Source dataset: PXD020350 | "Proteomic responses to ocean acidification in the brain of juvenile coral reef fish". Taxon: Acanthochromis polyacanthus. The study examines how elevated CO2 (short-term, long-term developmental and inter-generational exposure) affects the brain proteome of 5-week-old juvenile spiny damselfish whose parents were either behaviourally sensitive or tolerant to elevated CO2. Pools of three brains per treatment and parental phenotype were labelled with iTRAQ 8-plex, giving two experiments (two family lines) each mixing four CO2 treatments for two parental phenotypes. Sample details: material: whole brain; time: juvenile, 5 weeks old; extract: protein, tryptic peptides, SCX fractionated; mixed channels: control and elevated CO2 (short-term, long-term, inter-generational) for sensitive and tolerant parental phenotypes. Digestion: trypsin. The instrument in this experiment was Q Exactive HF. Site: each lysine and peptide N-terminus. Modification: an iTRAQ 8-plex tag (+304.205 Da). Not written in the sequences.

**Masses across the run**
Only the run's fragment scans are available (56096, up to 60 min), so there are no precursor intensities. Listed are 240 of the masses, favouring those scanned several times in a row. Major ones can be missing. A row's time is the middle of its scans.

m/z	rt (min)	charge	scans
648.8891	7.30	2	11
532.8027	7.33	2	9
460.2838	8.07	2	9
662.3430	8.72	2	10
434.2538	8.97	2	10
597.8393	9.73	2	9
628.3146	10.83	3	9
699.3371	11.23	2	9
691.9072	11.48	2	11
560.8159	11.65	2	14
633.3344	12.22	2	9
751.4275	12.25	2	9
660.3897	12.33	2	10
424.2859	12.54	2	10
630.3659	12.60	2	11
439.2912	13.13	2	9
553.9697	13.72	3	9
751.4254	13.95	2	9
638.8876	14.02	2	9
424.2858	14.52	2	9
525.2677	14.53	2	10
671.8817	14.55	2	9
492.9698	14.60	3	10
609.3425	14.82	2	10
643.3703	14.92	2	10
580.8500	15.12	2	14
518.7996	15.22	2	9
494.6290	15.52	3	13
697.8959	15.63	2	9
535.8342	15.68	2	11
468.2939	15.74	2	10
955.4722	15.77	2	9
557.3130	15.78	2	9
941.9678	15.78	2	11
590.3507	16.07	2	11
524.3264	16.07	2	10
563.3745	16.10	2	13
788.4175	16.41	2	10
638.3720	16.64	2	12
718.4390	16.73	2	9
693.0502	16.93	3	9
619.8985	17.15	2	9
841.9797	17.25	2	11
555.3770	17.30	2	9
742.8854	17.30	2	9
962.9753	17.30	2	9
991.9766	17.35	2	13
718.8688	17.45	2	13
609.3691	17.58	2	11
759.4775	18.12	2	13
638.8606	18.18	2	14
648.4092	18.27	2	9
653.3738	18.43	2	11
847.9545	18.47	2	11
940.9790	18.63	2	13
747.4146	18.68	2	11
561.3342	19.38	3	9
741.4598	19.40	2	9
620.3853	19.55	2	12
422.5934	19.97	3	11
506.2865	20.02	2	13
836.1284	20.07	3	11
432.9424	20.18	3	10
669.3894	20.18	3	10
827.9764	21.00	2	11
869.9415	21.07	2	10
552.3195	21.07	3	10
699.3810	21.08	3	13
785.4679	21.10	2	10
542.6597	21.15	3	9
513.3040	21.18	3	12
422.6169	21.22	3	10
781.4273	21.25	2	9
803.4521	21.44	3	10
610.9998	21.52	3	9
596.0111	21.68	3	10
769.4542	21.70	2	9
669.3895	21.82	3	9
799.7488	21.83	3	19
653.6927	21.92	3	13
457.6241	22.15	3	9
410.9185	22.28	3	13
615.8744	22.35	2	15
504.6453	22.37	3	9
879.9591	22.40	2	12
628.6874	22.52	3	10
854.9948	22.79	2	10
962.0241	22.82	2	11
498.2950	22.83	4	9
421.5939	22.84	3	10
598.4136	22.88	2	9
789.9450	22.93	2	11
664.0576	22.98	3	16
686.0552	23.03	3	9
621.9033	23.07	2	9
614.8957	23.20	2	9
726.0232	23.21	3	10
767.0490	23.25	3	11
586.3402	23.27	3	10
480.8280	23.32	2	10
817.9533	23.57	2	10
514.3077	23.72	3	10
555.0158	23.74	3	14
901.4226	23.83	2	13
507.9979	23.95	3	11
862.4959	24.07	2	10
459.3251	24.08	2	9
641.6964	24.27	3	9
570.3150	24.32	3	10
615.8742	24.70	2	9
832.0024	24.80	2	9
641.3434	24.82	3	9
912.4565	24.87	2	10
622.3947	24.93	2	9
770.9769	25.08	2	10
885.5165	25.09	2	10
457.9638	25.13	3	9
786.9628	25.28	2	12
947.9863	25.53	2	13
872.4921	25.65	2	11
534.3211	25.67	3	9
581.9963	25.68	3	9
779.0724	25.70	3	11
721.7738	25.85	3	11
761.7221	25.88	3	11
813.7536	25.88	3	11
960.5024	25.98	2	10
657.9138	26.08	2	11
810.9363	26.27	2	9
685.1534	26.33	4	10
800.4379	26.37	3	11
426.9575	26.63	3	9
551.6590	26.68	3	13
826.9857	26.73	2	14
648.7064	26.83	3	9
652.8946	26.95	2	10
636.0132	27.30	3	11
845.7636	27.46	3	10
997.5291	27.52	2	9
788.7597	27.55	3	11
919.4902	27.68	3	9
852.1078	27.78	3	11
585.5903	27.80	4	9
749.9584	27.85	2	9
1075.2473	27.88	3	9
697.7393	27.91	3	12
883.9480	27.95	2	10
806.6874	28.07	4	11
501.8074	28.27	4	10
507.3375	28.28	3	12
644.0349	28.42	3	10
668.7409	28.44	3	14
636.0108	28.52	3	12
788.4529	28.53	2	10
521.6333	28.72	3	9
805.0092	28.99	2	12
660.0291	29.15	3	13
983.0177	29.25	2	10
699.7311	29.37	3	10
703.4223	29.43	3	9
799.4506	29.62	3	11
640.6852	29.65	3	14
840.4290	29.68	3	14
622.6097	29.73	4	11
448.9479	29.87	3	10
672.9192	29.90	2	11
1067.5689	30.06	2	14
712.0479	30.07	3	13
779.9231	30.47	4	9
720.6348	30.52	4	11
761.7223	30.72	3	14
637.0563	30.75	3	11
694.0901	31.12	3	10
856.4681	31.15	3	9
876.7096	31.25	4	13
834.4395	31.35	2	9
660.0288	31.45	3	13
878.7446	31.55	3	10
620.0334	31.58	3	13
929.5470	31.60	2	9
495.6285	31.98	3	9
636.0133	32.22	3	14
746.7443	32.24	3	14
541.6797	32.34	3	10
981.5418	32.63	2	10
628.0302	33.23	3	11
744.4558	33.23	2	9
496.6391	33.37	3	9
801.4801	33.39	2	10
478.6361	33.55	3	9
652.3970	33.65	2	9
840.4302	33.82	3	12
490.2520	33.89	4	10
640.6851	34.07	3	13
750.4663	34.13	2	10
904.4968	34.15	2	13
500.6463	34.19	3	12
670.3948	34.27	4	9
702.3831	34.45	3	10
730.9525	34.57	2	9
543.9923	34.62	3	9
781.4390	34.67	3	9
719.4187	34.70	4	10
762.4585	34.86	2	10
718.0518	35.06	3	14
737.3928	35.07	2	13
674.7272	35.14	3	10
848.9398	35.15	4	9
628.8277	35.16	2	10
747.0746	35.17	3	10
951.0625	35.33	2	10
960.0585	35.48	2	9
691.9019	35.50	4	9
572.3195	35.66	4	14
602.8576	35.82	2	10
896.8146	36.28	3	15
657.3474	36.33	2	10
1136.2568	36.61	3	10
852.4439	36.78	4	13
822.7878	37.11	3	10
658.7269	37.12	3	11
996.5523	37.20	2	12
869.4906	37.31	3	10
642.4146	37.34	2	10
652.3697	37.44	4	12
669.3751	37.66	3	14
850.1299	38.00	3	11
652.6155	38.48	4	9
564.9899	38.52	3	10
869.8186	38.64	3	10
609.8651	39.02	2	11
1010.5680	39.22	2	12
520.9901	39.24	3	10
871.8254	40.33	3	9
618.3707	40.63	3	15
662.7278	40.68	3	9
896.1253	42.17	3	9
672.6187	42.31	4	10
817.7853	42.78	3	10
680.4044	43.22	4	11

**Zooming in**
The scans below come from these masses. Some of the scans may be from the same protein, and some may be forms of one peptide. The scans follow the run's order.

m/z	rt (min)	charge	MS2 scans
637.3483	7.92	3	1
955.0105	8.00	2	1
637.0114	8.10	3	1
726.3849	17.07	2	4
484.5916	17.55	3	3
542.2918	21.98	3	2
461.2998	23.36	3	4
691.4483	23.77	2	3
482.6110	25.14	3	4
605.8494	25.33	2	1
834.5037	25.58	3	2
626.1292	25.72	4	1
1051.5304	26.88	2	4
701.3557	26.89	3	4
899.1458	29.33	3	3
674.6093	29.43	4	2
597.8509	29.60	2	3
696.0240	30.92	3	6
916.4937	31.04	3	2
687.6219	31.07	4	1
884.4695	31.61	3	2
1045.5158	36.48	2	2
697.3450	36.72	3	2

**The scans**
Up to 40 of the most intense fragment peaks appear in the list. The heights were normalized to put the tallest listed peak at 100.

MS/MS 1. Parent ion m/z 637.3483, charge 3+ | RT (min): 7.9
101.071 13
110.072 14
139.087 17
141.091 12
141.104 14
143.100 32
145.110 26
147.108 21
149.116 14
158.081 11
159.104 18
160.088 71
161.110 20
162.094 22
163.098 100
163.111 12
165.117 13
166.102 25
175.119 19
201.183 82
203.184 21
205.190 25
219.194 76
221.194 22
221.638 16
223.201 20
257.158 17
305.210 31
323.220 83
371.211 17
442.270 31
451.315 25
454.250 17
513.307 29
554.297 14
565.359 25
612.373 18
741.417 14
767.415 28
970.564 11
Interpretation: HAVETTAQSDNK at M+1 (very strong, 99%)
Interpreted peaks:
m/z 101.071: Imm-Q
m/z 110.072: Imm-H
m/z 221.638: b1^2
m/z 257.158: b2^2
m/z 305.210: cleaved tag
m/z 371.211: b4^2
m/z 442.270: b1
m/z 451.315: y1
m/z 513.307: b2
m/z 565.359: y2
m/z 612.373: b3
m/z 741.417: b4
m/z 767.415: y4

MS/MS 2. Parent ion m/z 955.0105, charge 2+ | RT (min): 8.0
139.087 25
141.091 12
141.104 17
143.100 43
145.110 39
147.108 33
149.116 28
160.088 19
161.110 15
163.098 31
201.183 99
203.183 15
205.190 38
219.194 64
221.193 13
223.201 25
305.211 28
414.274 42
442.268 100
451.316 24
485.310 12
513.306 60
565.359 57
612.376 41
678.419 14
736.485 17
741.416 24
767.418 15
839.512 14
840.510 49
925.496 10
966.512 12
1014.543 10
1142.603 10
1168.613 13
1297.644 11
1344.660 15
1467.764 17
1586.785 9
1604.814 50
Interpretation: HAVETTAQSDNK (very strong, 99%)
Interpreted peaks:
m/z 305.211: cleaved tag
m/z 414.274: a1
m/z 442.268: b1
m/z 451.316: y1
m/z 485.310: a2
m/z 513.306: b2
m/z 565.359: y2
m/z 612.376: b3
m/z 741.416: b4
m/z 767.418: y4
m/z 925.496: b6-H2O
m/z 966.512: y6
m/z 1014.543: b7
m/z 1142.603: b8
m/z 1168.613: y8
m/z 1297.644: y9
m/z 1344.660: b10
m/z 1467.764: y11

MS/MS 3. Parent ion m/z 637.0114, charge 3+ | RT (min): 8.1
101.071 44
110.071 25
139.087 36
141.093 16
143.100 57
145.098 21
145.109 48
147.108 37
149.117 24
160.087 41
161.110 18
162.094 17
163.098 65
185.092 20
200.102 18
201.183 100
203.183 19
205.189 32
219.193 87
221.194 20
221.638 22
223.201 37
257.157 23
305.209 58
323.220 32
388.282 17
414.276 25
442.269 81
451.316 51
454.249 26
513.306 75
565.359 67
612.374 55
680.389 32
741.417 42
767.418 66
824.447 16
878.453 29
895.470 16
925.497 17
Same neutral mass as scan 2, in a different charge state and at about the same time. Shared peaks include that scan's b1, b2, b3, b4, y1, y2 and y4.
Interpretation: HAVETTAQSDNK (very strong, 99%)
Interpreted peaks:
m/z 101.071: Imm-Q
m/z 110.071: Imm-H
m/z 200.102: int(AQ)
m/z 221.638: b1^2
m/z 257.157: b2^2
m/z 305.209: cleaved tag
m/z 414.276: a1
m/z 442.269: b1
m/z 451.316: y1
m/z 513.306: b2
m/z 565.359: y2
m/z 612.374: b3
m/z 680.389: y3
m/z 741.417: b4
m/z 767.418: y4
m/z 824.447: b5-H2O
m/z 878.453: y5-NH3
m/z 895.470: y5
m/z 925.497: b6-H2O

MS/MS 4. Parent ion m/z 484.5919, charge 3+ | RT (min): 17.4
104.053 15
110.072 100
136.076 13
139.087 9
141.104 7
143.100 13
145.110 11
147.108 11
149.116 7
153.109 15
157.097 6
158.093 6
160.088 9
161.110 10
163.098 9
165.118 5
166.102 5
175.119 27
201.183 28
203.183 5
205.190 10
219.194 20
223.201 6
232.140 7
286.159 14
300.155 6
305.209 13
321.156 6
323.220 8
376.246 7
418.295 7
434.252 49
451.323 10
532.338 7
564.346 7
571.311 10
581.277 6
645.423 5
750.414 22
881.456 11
Interpretation: EHMGEILYR (very strong, 99%)
Interpreted peaks:
m/z 104.053: Imm-M
m/z 110.072: Imm-H
m/z 136.076: Imm-Y
m/z 158.093: y1-NH3
m/z 175.119: y1
m/z 286.159: b2^2
m/z 300.155: int(GEI)
m/z 305.209: cleaved tag
m/z 321.156: y2-NH3
m/z 434.252: b1
m/z 564.346: y4
m/z 571.311: b2
m/z 750.414: y6
m/z 881.456: y7

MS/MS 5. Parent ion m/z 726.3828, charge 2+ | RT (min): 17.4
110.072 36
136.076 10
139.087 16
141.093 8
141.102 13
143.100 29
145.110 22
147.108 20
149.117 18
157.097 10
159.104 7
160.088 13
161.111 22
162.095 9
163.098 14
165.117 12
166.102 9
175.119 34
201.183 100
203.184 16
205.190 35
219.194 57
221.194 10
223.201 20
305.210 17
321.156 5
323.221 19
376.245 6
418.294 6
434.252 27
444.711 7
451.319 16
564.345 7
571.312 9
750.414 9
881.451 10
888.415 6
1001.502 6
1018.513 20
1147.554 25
Same neutral mass as scan 4, in a different charge state and at about the same time. Recurring here: that scan's b1, b2, y1, y4, y6 and y7.
Interpretation: EHMGEILYR (very strong, 99%)
Interpreted peaks:
m/z 110.072: Imm-H
m/z 136.076: Imm-Y
m/z 175.119: y1
m/z 305.210: cleaved tag
m/z 321.156: y2-NH3
m/z 434.252: b1
m/z 444.711: b5^2
m/z 564.345: y4
m/z 571.312: b2
m/z 750.414: y6
m/z 881.451: y7
m/z 888.415: b5
m/z 1001.502: b6
m/z 1018.513: y8

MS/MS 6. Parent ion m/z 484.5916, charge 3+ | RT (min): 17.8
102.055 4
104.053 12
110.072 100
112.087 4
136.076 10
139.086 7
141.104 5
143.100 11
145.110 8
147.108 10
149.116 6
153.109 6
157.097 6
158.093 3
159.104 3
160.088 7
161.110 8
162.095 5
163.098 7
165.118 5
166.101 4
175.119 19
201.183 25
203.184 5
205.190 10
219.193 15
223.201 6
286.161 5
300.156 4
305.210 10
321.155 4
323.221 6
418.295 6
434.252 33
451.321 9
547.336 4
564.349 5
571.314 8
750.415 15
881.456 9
The same precursor as scan 4 and at about the same time. Shared peaks include that scan's b1, b2, b2^2, y1, y4, y6 and y7.
Interpretation: EHMGEILYR (very strong, 99%)
Interpreted peaks:
m/z 102.055: Imm-E
m/z 104.053: Imm-M
m/z 110.072: Imm-H
m/z 112.087: Imm-R-NH3
m/z 136.076: Imm-Y
m/z 158.093: y1-NH3
m/z 175.119: y1
m/z 286.161: b2^2
m/z 300.156: int(GEI)
m/z 305.210: cleaved tag
m/z 321.155: y2-NH3
m/z 434.252: b1
m/z 564.349: y4
m/z 571.314: b2
m/z 750.415: y6
m/z 881.456: y7

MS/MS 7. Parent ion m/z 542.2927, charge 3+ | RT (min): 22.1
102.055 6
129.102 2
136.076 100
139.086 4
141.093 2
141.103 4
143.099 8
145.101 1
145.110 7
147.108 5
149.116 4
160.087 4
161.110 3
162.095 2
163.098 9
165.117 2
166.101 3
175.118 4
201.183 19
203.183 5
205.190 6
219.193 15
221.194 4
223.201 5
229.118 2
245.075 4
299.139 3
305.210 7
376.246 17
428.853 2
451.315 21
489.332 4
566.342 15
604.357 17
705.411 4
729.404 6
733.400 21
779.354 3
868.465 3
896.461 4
Interpretation: ALDEYYDK (very strong, 99%)
Interpreted peaks:
m/z 102.055: Imm-E
m/z 136.076: Imm-Y
m/z 229.118: int(LD)
m/z 245.075: int(DE)
m/z 305.210: cleaved tag
m/z 376.246: b1
m/z 451.315: y1
m/z 489.332: b2
m/z 566.342: y2
m/z 604.357: b3
m/z 729.404: y3
m/z 733.400: b4
m/z 868.465: a5
m/z 896.461: b5

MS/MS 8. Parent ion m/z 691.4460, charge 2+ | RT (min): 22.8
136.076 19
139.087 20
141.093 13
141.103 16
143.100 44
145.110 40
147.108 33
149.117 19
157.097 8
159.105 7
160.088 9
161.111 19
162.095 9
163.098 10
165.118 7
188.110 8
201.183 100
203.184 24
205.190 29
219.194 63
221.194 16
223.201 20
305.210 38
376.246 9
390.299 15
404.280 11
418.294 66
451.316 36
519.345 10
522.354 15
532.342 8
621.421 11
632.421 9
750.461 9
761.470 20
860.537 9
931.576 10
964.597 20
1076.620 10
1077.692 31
Interpretation: ITLEVAK (very strong, 99%)
Interpreted peaks:
m/z 305.210: cleaved tag
m/z 390.299: a1
m/z 418.294: b1
m/z 451.316: y1
m/z 519.345: b2
m/z 522.354: y2
m/z 621.421: y3
m/z 632.421: b3
m/z 750.461: y4
m/z 761.470: b4
m/z 860.537: b5
m/z 931.576: b6
m/z 964.597: y6

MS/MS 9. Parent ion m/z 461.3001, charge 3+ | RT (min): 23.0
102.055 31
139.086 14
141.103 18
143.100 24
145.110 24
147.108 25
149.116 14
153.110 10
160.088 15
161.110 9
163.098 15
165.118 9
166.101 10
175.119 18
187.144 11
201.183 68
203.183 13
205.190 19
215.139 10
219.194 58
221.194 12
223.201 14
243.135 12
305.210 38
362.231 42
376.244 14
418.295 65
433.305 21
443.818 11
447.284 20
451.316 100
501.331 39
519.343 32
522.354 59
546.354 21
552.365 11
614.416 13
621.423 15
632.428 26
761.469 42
Same neutral mass as scan 8, at another charge and at about the same time. Recurring here: that scan's b1, b2, b3, b4, y1, y2 and y3.
Interpretation: ITLEVAK (very strong, 99%)
Interpreted peaks:
m/z 102.055: Imm-E
m/z 305.210: cleaved tag
m/z 418.295: b1
m/z 433.305: y1-H2O
m/z 451.316: y1
m/z 501.331: b2-H2O
m/z 519.343: b2
m/z 522.354: y2
m/z 614.416: b3-H2O
m/z 621.423: y3
m/z 632.428: b3
m/z 761.469: b4

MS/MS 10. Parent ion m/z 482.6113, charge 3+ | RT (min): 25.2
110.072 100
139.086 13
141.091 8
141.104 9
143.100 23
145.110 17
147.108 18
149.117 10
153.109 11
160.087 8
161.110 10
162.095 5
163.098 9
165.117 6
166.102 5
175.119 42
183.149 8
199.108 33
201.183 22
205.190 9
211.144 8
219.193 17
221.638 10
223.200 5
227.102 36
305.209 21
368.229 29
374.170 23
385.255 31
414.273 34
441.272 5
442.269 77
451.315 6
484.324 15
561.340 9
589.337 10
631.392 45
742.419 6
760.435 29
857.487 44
Interpretation: HFPEFVPLR (very strong, 99%)
Interpreted peaks:
m/z 110.072: Imm-H
m/z 175.119: y1
m/z 183.149: int(PL-CO)
m/z 199.108: int(PE-CO)
m/z 211.144: int(PL)
m/z 221.638: b1^2
m/z 227.102: int(PE)
m/z 368.229: y3-NH3
m/z 374.170: int(FPE)
m/z 385.255: y3
m/z 414.273: a1
m/z 442.269: b1
m/z 484.324: y4
m/z 561.340: a2
m/z 589.337: b2
m/z 631.392: y5
m/z 742.419: y6-H2O
m/z 760.435: y6
m/z 857.487: y7

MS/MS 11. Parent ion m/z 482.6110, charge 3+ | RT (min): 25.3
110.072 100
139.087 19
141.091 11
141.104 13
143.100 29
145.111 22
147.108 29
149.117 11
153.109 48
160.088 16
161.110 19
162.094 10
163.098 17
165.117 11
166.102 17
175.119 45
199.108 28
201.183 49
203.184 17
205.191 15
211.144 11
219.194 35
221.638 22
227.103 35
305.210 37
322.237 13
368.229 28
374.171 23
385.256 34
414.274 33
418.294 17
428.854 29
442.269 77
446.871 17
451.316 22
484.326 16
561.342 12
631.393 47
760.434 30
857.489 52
The same precursor as scan 10 and at about the same time. The peaks in common include that scan's b1, b1^2, y1, y3, y4, y5, y6 and y7.
Interpretation: HFPEFVPLR (very strong, 99%)
Interpreted peaks:
m/z 110.072: Imm-H
m/z 175.119: y1
m/z 199.108: int(PE-CO)
m/z 211.144: int(PL)
m/z 221.638: b1^2
m/z 227.103: int(PE)
m/z 305.210: cleaved tag
m/z 368.229: y3-NH3
m/z 374.171: int(FPE)
m/z 385.256: y3
m/z 414.274: a1
m/z 442.269: b1
m/z 484.326: y4
m/z 561.342: a2
m/z 631.393: y5
m/z 760.434: y6
m/z 857.489: y7

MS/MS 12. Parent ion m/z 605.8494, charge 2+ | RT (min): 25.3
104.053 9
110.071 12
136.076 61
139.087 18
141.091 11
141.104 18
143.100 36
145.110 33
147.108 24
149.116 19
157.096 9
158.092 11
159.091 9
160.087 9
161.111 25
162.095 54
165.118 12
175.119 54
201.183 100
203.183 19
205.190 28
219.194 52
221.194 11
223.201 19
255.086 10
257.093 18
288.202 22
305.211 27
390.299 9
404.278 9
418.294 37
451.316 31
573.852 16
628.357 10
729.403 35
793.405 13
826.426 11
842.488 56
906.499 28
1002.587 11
Interpretation: ITWAM[Oxidation]IR (moderate, 80%); or LM[Oxidation]MNLLR (very weak, 15%)
Different peptides fit this precursor.
Interpreted peaks for the first candidate:
m/z 104.053: Imm-M
m/z 158.092: y1-NH3
m/z 159.091: Imm-W
m/z 175.119: y1
m/z 288.202: y2
m/z 305.211: cleaved tag
m/z 390.299: a1
m/z 418.294: b1
m/z 573.852: precursor-CH4SO^2
m/z 628.357: y5-CH4SO
m/z 729.403: y6-CH4SO
m/z 793.405: y6

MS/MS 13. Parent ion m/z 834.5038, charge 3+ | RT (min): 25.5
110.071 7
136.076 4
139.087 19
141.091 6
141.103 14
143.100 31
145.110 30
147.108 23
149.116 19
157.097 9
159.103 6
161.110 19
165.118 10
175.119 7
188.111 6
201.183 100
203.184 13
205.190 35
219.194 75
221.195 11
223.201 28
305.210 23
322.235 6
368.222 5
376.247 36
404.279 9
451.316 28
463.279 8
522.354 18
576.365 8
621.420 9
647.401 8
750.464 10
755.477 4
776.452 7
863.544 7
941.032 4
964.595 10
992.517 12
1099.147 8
Against scan 9, this peptide measures about 1119.61 Da heavier. Shared peaks include scan 9's y1, y2 and y3.
Interpretation: ASLAETDKITLEVAK (very strong, 99%)
Interpreted peaks:
m/z 305.210: cleaved tag
m/z 376.247: b1
m/z 451.316: y1
m/z 463.279: b2
m/z 522.354: y2
m/z 576.365: b3
m/z 621.420: y3
m/z 647.401: b4
m/z 750.464: y4
m/z 776.452: b5
m/z 863.544: y5
m/z 941.032: b12^2
m/z 964.595: y6
m/z 992.517: b7

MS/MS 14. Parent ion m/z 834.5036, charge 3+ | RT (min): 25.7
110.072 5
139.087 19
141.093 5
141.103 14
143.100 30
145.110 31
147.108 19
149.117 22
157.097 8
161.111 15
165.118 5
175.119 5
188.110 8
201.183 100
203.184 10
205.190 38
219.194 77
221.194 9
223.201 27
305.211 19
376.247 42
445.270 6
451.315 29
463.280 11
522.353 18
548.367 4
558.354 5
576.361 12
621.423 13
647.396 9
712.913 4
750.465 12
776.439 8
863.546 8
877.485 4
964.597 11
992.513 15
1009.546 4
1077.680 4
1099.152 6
The same precursor as scan 13 and at about the same time. The peaks in common include scan 13's b5, b7, y1, y2, y3, y4, y5 and y6.
Interpretation: ASLAETDKITLEVAK (very strong, 99%)
Interpreted peaks:
m/z 305.211: cleaved tag
m/z 376.247: b1
m/z 445.270: b2-H2O
m/z 451.315: y1
m/z 463.280: b2
m/z 522.353: y2
m/z 548.367: a3
m/z 558.354: b3-H2O
m/z 576.361: b3
m/z 621.423: y3
m/z 647.396: b4
m/z 712.913: b8^2
m/z 750.465: y4
m/z 776.439: b5
m/z 863.546: y5
m/z 877.485: b6
m/z 964.597: y6
m/z 992.513: b7
m/z 1077.680: y7

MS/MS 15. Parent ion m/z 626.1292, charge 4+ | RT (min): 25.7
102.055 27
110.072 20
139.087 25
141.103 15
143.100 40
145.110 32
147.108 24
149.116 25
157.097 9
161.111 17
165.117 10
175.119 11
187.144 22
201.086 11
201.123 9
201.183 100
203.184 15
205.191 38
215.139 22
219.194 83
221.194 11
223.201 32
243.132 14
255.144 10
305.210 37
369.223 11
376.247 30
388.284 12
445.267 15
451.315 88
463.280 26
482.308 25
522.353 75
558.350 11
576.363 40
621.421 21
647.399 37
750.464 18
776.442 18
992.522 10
Same neutral mass as scan 14, at another charge and at about the same time. Recurring here: scan 14's b3, b4, b5, b7, y1, y2, y3 and y4.
Interpretation: ASLAETDKITLEVAK (very strong, 99%)
Interpreted peaks:
m/z 102.055: Imm-E
m/z 305.210: cleaved tag
m/z 376.247: b1
m/z 445.267: b2-H2O
m/z 451.315: y1
m/z 463.280: b2
m/z 522.353: y2
m/z 558.350: b3-H2O
m/z 576.363: b3
m/z 621.421: y3
m/z 647.399: b4
m/z 750.464: y4
m/z 776.442: b5
m/z 992.522: b7

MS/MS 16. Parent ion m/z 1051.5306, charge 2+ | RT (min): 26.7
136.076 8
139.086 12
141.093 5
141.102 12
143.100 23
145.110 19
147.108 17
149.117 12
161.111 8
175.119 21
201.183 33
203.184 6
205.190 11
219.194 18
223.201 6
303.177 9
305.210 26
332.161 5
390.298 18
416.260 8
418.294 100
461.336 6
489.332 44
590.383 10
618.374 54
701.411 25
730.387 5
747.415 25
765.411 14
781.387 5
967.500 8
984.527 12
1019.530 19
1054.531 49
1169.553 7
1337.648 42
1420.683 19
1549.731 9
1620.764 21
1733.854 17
Interpretation: LAEM[Oxidation]PADSGYPAYLGAR (very strong, 99%)
Interpreted peaks:
m/z 136.076: Imm-Y
m/z 175.119: y1
m/z 303.177: y3
m/z 305.210: cleaved tag
m/z 332.161: int(YPA)
m/z 390.298: a1
m/z 416.260: y4
m/z 418.294: b1
m/z 461.336: a2
m/z 489.332: b2
m/z 590.383: a3
m/z 618.374: b3
m/z 701.411: b4-CH4SO
m/z 730.387: y7-NH3
m/z 747.415: y7
m/z 765.411: b4
m/z 967.500: y9
m/z 984.527: b7-CH4SO
m/z 1019.530: precursor-CH4SO^2
m/z 1054.531: y10
m/z 1169.553: y11
m/z 1337.648: y13
m/z 1420.683: y14-CH4SO
m/z 1549.731: y15-CH4SO
m/z 1620.764: y16-CH4SO

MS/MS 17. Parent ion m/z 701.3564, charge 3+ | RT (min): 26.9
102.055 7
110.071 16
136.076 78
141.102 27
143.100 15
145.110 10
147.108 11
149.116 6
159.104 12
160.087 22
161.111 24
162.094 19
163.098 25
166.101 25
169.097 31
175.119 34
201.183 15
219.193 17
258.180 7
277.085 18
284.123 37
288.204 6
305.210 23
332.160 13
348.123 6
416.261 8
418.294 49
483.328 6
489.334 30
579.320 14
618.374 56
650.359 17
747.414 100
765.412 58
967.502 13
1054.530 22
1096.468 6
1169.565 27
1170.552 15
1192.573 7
The same neutral mass as scan 16, in a different charge state and at about the same time. Recurring here: that scan's b3, b4, y1, y4, y7, y9, y10 and y11.
Interpretation: LAEM[Oxidation]PADSGYPAYLGAR (very strong, 99%)
Interpreted peaks:
m/z 102.055: Imm-E
m/z 136.076: Imm-Y
m/z 141.102: int(PA-CO)
m/z 169.097: int(PA)
m/z 175.119: y1
m/z 277.085: int(EM[Oxidation])
m/z 284.123: int(PAD)
m/z 305.210: cleaved tag
m/z 332.160: int(YPA)
m/z 348.123: int(AEM[Oxidation])
m/z 416.261: y4
m/z 418.294: b1
m/z 489.334: b2
m/z 579.320: y5
m/z 618.374: b3
m/z 650.359: y6
m/z 747.414: y7
m/z 765.412: b4
m/z 967.502: y9
m/z 1054.530: y10
m/z 1169.565: y11
m/z 1192.573: b9

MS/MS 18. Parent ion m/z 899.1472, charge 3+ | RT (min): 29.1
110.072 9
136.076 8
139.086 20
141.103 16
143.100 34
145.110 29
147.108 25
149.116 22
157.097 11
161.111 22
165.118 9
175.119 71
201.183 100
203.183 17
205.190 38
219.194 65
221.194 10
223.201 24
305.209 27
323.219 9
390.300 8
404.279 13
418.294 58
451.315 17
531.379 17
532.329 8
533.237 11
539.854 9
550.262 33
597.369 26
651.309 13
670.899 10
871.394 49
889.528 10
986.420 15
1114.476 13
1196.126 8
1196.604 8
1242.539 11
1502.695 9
Interpretation: LIKDDFLQQN[Deamidated]GYTPYDR (very strong, 99%)
Interpreted peaks:
m/z 136.076: Imm-Y
m/z 175.119: y1
m/z 390.300: a1
m/z 418.294: b1
m/z 531.379: b2
m/z 533.237: y4-NH3
m/z 539.854: b4^2
m/z 550.262: y4
m/z 597.369: b5^2
m/z 651.309: y5
m/z 670.899: b6^2
m/z 871.394: y7
m/z 986.420: y8
m/z 1114.476: y9
m/z 1242.539: y10
m/z 1502.695: y12

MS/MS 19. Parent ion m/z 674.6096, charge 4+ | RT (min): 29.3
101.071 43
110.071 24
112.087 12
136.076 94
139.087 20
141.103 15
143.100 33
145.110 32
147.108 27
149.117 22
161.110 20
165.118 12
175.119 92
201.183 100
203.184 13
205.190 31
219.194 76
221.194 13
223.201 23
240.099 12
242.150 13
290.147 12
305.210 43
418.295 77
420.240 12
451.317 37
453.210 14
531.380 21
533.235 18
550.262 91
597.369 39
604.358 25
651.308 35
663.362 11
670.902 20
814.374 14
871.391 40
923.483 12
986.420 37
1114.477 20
Same neutral mass as scan 18, in a different charge state and at about the same time. The peaks in common include that scan's b5^2, b6^2, y1, y4, y5, y7, y8 and y9.
Interpretation: LIKDDFLQQN[Deamidated]GYTPYDR (strong, 90%)
Interpreted peaks:
m/z 101.071: Imm-Q
m/z 112.087: Imm-R-NH3
m/z 136.076: Imm-Y
m/z 175.119: y1
m/z 242.150: int(LQ)
m/z 290.147: y2
m/z 305.210: cleaved tag
m/z 418.295: b1
m/z 453.210: y3
m/z 531.380: b2
m/z 533.235: y4-NH3
m/z 550.262: y4
m/z 597.369: b5^2
m/z 651.308: y5
m/z 663.362: int(KDD)
m/z 670.902: b6^2
m/z 814.374: y6
m/z 871.391: y7
m/z 986.420: y8
m/z 1114.477: y9

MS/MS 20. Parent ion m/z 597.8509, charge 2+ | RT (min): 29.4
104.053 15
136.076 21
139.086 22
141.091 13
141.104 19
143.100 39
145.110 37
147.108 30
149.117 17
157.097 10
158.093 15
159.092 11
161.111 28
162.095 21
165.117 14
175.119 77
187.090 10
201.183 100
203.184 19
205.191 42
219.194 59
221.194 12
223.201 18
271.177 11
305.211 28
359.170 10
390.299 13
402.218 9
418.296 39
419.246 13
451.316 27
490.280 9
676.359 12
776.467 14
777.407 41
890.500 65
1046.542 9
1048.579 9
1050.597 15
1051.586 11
Interpretation: ITWAMIR (very strong, 99%)
Interpreted peaks:
m/z 104.053: Imm-M
m/z 158.093: y1-NH3
m/z 159.092: Imm-W
m/z 175.119: y1
m/z 271.177: y2-NH3
m/z 305.211: cleaved tag
m/z 359.170: int(TWA)
m/z 390.299: a1
m/z 402.218: y3-NH3
m/z 418.296: b1
m/z 419.246: y3
m/z 490.280: y4
m/z 676.359: y5
m/z 776.467: b4
m/z 777.407: y6

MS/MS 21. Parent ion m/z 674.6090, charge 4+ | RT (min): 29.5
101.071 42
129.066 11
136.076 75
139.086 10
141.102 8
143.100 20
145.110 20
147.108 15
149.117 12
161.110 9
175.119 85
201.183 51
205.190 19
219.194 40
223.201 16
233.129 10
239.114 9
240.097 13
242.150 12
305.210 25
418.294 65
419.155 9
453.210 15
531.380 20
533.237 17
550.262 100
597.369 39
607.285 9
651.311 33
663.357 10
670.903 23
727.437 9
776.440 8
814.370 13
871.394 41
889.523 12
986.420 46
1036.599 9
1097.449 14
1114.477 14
The same precursor as scan 19 and at about the same time. Shared peaks include scan 19's y1, y3, y4, y5, y6, y7, y8 and y9.
Interpretation: LIKDDFLQQN[Deamidated]GYTPYDR (very strong, 99%)
Interpreted peaks:
m/z 101.071: Imm-Q
m/z 136.076: Imm-Y
m/z 175.119: y1
m/z 242.150: int(LQ)
m/z 305.210: cleaved tag
m/z 418.294: b1
m/z 453.210: y3
m/z 531.380: b2
m/z 533.237: y4-NH3
m/z 550.262: y4
m/z 597.369: b5^2
m/z 651.311: y5
m/z 663.357: int(KDD)
m/z 670.903: b6^2
m/z 727.437: b7^2
m/z 776.440: int(IKDD)
m/z 814.370: y6
m/z 871.394: y7
m/z 986.420: y8
m/z 1097.449: y9-NH3
m/z 1114.477: y9

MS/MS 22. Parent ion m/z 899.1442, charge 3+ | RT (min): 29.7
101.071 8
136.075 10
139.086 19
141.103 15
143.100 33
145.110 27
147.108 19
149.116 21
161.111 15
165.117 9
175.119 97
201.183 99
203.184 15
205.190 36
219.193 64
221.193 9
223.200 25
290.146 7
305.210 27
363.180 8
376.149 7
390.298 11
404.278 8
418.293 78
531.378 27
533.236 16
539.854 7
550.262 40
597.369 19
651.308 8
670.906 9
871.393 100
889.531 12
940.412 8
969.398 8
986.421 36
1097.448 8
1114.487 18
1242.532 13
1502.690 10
The same neutral mass as scan 19, in a different charge state and at about the same time. Shared peaks include that scan's b6^2, y1, y2, y4, y5, y7, y8 and y9.
Interpretation: LIKDDFLQQN[Deamidated]GYTPYDR (very strong, 99%)
Interpreted peaks:
m/z 101.071: Imm-Q
m/z 136.075: Imm-Y
m/z 175.119: y1
m/z 290.146: y2
m/z 305.210: cleaved tag
m/z 376.149: int(PYD)
m/z 390.298: a1
m/z 418.293: b1
m/z 531.378: b2
m/z 533.236: y4-NH3
m/z 539.854: b4^2
m/z 550.262: y4
m/z 597.369: b5^2
m/z 651.308: y5
m/z 670.906: b6^2
m/z 871.393: y7
m/z 969.398: y8-NH3
m/z 986.421: y8
m/z 1097.448: y9-NH3
m/z 1114.487: y9
m/z 1242.532: y10
m/z 1502.690: y12

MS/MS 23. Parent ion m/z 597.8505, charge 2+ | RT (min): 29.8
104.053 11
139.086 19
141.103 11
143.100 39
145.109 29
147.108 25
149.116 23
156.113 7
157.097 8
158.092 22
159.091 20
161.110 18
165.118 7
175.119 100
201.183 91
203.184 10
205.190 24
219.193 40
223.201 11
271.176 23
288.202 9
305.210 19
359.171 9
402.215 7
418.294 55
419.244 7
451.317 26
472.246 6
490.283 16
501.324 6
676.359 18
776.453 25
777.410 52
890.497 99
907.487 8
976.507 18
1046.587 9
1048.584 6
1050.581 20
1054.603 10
The same precursor as scan 20 and at about the same time. Recurring here: that scan's b1, b4, y1, y3, y4, y5 and y6.
Interpretation: ITWAMIR (very strong, 99%)
Interpreted peaks:
m/z 104.053: Imm-M
m/z 158.092: y1-NH3
m/z 159.091: Imm-W
m/z 175.119: y1
m/z 271.176: y2-NH3
m/z 288.202: y2
m/z 305.210: cleaved tag
m/z 359.171: int(TWA)
m/z 402.215: y3-NH3
m/z 418.294: b1
m/z 419.244: y3
m/z 490.283: y4
m/z 501.324: b2-H2O
m/z 676.359: y5
m/z 776.453: b4
m/z 777.410: y6
m/z 907.487: b5

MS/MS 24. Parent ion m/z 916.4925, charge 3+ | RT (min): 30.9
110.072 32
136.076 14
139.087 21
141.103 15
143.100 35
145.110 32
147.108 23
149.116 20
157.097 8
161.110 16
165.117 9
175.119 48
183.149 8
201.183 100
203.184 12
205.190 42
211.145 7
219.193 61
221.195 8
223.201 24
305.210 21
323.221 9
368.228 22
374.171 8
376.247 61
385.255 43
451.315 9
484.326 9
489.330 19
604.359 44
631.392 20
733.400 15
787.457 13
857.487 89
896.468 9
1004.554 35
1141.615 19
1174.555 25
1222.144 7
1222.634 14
Compared with scan 7, the neutral mass is about 1122.60 Da heavier. Shared peaks include that scan's b1, b2, b3, b4 and b5.
Interpretation: ALDEYYDKHFPEFVPLR (very strong, 99%)
Interpreted peaks:
m/z 110.072: Imm-H
m/z 136.076: Imm-Y
m/z 175.119: y1
m/z 183.149: int(PL-CO)
m/z 211.145: int(PL)
m/z 305.210: cleaved tag
m/z 368.228: y3-NH3
m/z 374.171: int(FPE)
m/z 376.247: b1
m/z 385.255: y3
m/z 484.326: y4
m/z 489.330: b2
m/z 604.359: b3
m/z 631.392: y5
m/z 733.400: b4
m/z 787.457: y10^2
m/z 857.487: y7
m/z 896.468: b5
m/z 1004.554: y8
m/z 1141.615: y9
m/z 1174.555: b7

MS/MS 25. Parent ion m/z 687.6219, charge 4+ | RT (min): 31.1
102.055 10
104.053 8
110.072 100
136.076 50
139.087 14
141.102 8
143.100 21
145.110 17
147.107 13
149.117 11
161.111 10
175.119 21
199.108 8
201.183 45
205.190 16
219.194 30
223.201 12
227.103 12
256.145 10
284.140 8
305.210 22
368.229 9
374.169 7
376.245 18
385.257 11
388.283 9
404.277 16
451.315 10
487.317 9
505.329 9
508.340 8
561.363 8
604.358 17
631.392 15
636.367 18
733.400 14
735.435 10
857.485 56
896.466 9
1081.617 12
Same neutral mass as scan 24, in a different charge state and at about the same time. The peaks in common include scan 24's b1, b3, b4, b5, y1, y3, y5 and y7.
Interpretation: ALDEYYDKHFPEFVPLR (very strong, 99%)
Interpreted peaks:
m/z 102.055: Imm-E
m/z 110.072: Imm-H
m/z 136.076: Imm-Y
m/z 175.119: y1
m/z 199.108: int(PE-CO)
m/z 227.103: int(PE)
m/z 305.210: cleaved tag
m/z 368.229: y3-NH3
m/z 374.169: int(FPE)
m/z 376.245: b1
m/z 385.257: y3
m/z 604.358: b3
m/z 631.392: y5
m/z 733.400: b4
m/z 857.485: y7
m/z 896.466: b5

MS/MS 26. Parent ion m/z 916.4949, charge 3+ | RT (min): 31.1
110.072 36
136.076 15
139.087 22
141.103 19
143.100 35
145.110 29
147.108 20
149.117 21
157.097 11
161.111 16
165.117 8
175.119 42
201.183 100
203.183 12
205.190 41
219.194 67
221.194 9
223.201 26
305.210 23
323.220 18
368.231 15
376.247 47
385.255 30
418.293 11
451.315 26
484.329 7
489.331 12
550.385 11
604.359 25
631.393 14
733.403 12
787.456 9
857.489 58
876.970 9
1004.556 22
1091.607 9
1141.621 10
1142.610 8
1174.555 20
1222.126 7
The same neutral mass as scan 25, in a different charge state and at about the same time. The peaks in common include that scan's b1, b3, b4, y1, y3, y5 and y7.
Interpretation: ALDEYYDKHFPEFVPLR (very strong, 99%)
Interpreted peaks:
m/z 110.072: Imm-H
m/z 136.076: Imm-Y
m/z 175.119: y1
m/z 305.210: cleaved tag
m/z 368.231: y3-NH3
m/z 376.247: b1
m/z 385.255: y3
m/z 484.329: y4
m/z 489.331: b2
m/z 604.359: b3
m/z 631.393: y5
m/z 733.403: b4
m/z 787.456: y10^2
m/z 857.489: y7
m/z 1004.556: y8
m/z 1141.621: y9
m/z 1174.555: b7
m/z 1222.126: b15-NH3^2

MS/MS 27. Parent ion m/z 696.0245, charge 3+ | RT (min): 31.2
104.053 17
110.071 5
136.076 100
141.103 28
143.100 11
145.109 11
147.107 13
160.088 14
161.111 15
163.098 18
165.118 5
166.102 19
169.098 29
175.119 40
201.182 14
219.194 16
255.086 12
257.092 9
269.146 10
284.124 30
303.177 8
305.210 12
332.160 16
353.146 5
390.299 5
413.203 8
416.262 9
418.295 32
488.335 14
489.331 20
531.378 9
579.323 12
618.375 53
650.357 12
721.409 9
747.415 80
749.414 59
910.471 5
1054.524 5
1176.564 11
Against scan 16, this peptide measures about 15.99 Da lighter. Shared peaks include scan 16's b1, b2, b3, y1, y3, y4, y7 and y10. Shifted by that mass: scan 16's b4 to 749.414.
Interpretation: LAEMPADSGYPAYLGAR (very strong, 99%)
Interpreted peaks:
m/z 104.053: Imm-M
m/z 136.076: Imm-Y
m/z 141.103: int(PA-CO)
m/z 169.098: int(PA)
m/z 175.119: y1
m/z 284.124: int(PAD)
m/z 303.177: y3
m/z 305.210: cleaved tag
m/z 332.160: int(YPA)
m/z 390.299: a1
m/z 416.262: y4
m/z 418.295: b1
m/z 489.331: b2
m/z 579.323: y5
m/z 618.375: b3
m/z 650.357: y6
m/z 747.415: y7
m/z 749.414: b4
m/z 910.471: y8
m/z 1054.524: y10
m/z 1176.564: b9

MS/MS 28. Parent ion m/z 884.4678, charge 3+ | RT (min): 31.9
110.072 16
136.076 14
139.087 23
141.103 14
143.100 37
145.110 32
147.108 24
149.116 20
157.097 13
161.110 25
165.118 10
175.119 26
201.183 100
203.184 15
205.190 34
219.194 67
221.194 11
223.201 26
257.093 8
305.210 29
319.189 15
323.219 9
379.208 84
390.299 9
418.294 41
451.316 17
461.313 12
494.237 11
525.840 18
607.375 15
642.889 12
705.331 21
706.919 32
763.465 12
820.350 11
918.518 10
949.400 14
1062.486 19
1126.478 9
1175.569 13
Interpretation: IKAEYAQLLEDM[Oxidation]QN[Deamidated]GFR (very strong, 99%)
Interpreted peaks:
m/z 136.076: Imm-Y
m/z 175.119: y1
m/z 305.210: cleaved tag
m/z 379.208: y3
m/z 390.299: a1
m/z 418.294: b1
m/z 461.313: b3^2
m/z 494.237: y4
m/z 525.840: b4^2
m/z 607.375: b5^2
m/z 642.889: b6^2
m/z 705.331: y6-CH4SO
m/z 706.919: b7^2
m/z 763.465: b8^2
m/z 820.350: y7-CH4SO
m/z 949.400: y8-CH4SO
m/z 1062.486: y9-CH4SO
m/z 1126.478: y9
m/z 1175.569: y10-CH4SO

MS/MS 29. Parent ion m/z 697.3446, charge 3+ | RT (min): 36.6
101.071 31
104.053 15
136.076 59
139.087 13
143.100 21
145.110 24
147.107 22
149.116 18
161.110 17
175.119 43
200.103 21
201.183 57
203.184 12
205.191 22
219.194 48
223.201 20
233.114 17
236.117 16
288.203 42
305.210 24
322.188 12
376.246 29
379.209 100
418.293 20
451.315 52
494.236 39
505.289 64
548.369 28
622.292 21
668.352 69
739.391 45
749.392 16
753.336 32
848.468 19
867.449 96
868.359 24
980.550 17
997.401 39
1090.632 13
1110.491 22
Relative to scan 28, this peptide measures about 561.37 Da lighter. The peaks in common include that scan's y1, y3 and y4.
Interpretation: AEYAQLLEDMQN[Deamidated]GFR (very strong, 99%)
Interpreted peaks:
m/z 101.071: Imm-Q
m/z 104.053: Imm-M
m/z 136.076: Imm-Y
m/z 175.119: y1
m/z 200.103: int(AQ)
m/z 305.210: cleaved tag
m/z 322.188: y2
m/z 376.246: b1
m/z 379.209: y3
m/z 494.236: y4
m/z 505.289: b2
m/z 622.292: y5
m/z 668.352: b3
m/z 739.391: b4
m/z 753.336: y6
m/z 867.449: b5
m/z 868.359: y7
m/z 997.401: y8
m/z 1110.491: y9

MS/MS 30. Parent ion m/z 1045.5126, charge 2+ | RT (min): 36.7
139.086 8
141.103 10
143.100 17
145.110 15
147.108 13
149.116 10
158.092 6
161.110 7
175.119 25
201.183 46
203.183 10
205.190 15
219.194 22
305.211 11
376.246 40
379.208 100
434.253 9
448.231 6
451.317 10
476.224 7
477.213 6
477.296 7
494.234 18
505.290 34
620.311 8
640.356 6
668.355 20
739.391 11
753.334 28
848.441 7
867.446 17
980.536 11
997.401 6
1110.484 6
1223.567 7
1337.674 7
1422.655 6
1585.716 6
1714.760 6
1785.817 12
Same neutral mass as scan 29, at another charge and at about the same time. Recurring here: scan 29's b4, b5, y1, y3, y4, y6, y8 and y9.
Interpretation: AEYAQLLEDMQN[Deamidated]GFR (very strong, 99%)
Interpreted peaks:
m/z 158.092: y1-NH3
m/z 175.119: y1
m/z 305.211: cleaved tag
m/z 376.246: b1
m/z 379.208: y3
m/z 476.224: y4-H2O
m/z 477.213: y4-NH3
m/z 477.296: a2
m/z 494.234: y4
m/z 505.290: b2
m/z 640.356: a3
m/z 668.355: b3
m/z 739.391: b4
m/z 753.334: y6
m/z 867.446: b5
m/z 980.536: b6
m/z 997.401: y8
m/z 1110.484: y9
m/z 1223.567: y10
m/z 1337.674: b9
m/z 1422.655: y12
m/z 1585.716: y13
m/z 1714.760: y14

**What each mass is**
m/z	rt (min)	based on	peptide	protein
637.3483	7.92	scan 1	HAVETTAQSDNK at M+1	H(+)-transporting two-sector ATPase (A0A3Q1EBH5)
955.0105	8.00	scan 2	HAVETTAQSDNK	H(+)-transporting two-sector ATPase (A0A3Q1EBH5)
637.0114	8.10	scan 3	HAVETTAQSDNK	H(+)-transporting two-sector ATPase (A0A3Q1EBH5)
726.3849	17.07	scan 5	EHMGEILYR	H(+)-transporting two-sector ATPase (A0A3Q1EBH5)
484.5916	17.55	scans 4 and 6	EHMGEILYR	H(+)-transporting two-sector ATPase (A0A3Q1EBH5)
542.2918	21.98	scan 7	ALDEYYDK	H(+)-transporting two-sector ATPase (A0A3Q1EBH5)
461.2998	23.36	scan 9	ITLEVAK	H(+)-transporting two-sector ATPase (A0A3Q1EBH5)
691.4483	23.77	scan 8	ITLEVAK	H(+)-transporting two-sector ATPase (A0A3Q1EBH5)
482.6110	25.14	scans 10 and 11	HFPEFVPLR	H(+)-transporting two-sector ATPase (A0A3Q1EBH5)
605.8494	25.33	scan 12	ITWAM[Oxidation]IR (uncertain)	H(+)-transporting two-sector ATPase (A0A3Q1EBH5), if the peptide is right
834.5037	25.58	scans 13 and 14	ASLAETDKITLEVAK	H(+)-transporting two-sector ATPase (A0A3Q1EBH5)
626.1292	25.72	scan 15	ASLAETDKITLEVAK	H(+)-transporting two-sector ATPase (A0A3Q1EBH5)
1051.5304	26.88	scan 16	LAEM[Oxidation]PADSGYPAYLGAR	H(+)-transporting two-sector ATPase (A0A3Q1EBH5)
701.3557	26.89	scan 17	LAEM[Oxidation]PADSGYPAYLGAR	H(+)-transporting two-sector ATPase (A0A3Q1EBH5)
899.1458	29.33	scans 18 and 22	LIKDDFLQQN[Deamidated]GYTPYDR	H(+)-transporting two-sector ATPase (A0A3Q1EBH5)
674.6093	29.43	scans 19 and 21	LIKDDFLQQN[Deamidated]GYTPYDR	H(+)-transporting two-sector ATPase (A0A3Q1EBH5)
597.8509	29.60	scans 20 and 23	ITWAMIR	H(+)-transporting two-sector ATPase (A0A3Q1EBH5)
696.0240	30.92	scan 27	LAEMPADSGYPAYLGAR	H(+)-transporting two-sector ATPase (A0A3Q1EBH5)
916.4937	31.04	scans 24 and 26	ALDEYYDKHFPEFVPLR	H(+)-transporting two-sector ATPase (A0A3Q1EBH5)
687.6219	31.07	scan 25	ALDEYYDKHFPEFVPLR	H(+)-transporting two-sector ATPase (A0A3Q1EBH5)
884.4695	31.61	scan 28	IKAEYAQLLEDM[Oxidation]QN[Deamidated]GFR	H(+)-transporting two-sector ATPase (A0A3Q1EBH5)
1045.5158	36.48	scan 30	AEYAQLLEDMQN[Deamidated]GFR	H(+)-transporting two-sector ATPase (A0A3Q1EBH5)
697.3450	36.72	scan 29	AEYAQLLEDMQN[Deamidated]GFR	H(+)-transporting two-sector ATPase (A0A3Q1EBH5)

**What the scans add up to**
- Scans 1, 2, 3, 4, 5, 6, 7, 8, 9, 10, 11, 13, 14, 15, 16, 17, 18, 19, 20, 21, 22, 23, 24, 25, 26, 27, 28, 29 and 30: 12 peptides of H(+)-transporting two-sector ATPase (A0A3Q1EBH5). These scans cover residues 365-381, 460-476, 499-530, 553-580 and 597-613 of its 617 residues. Scan 12 may belong here too.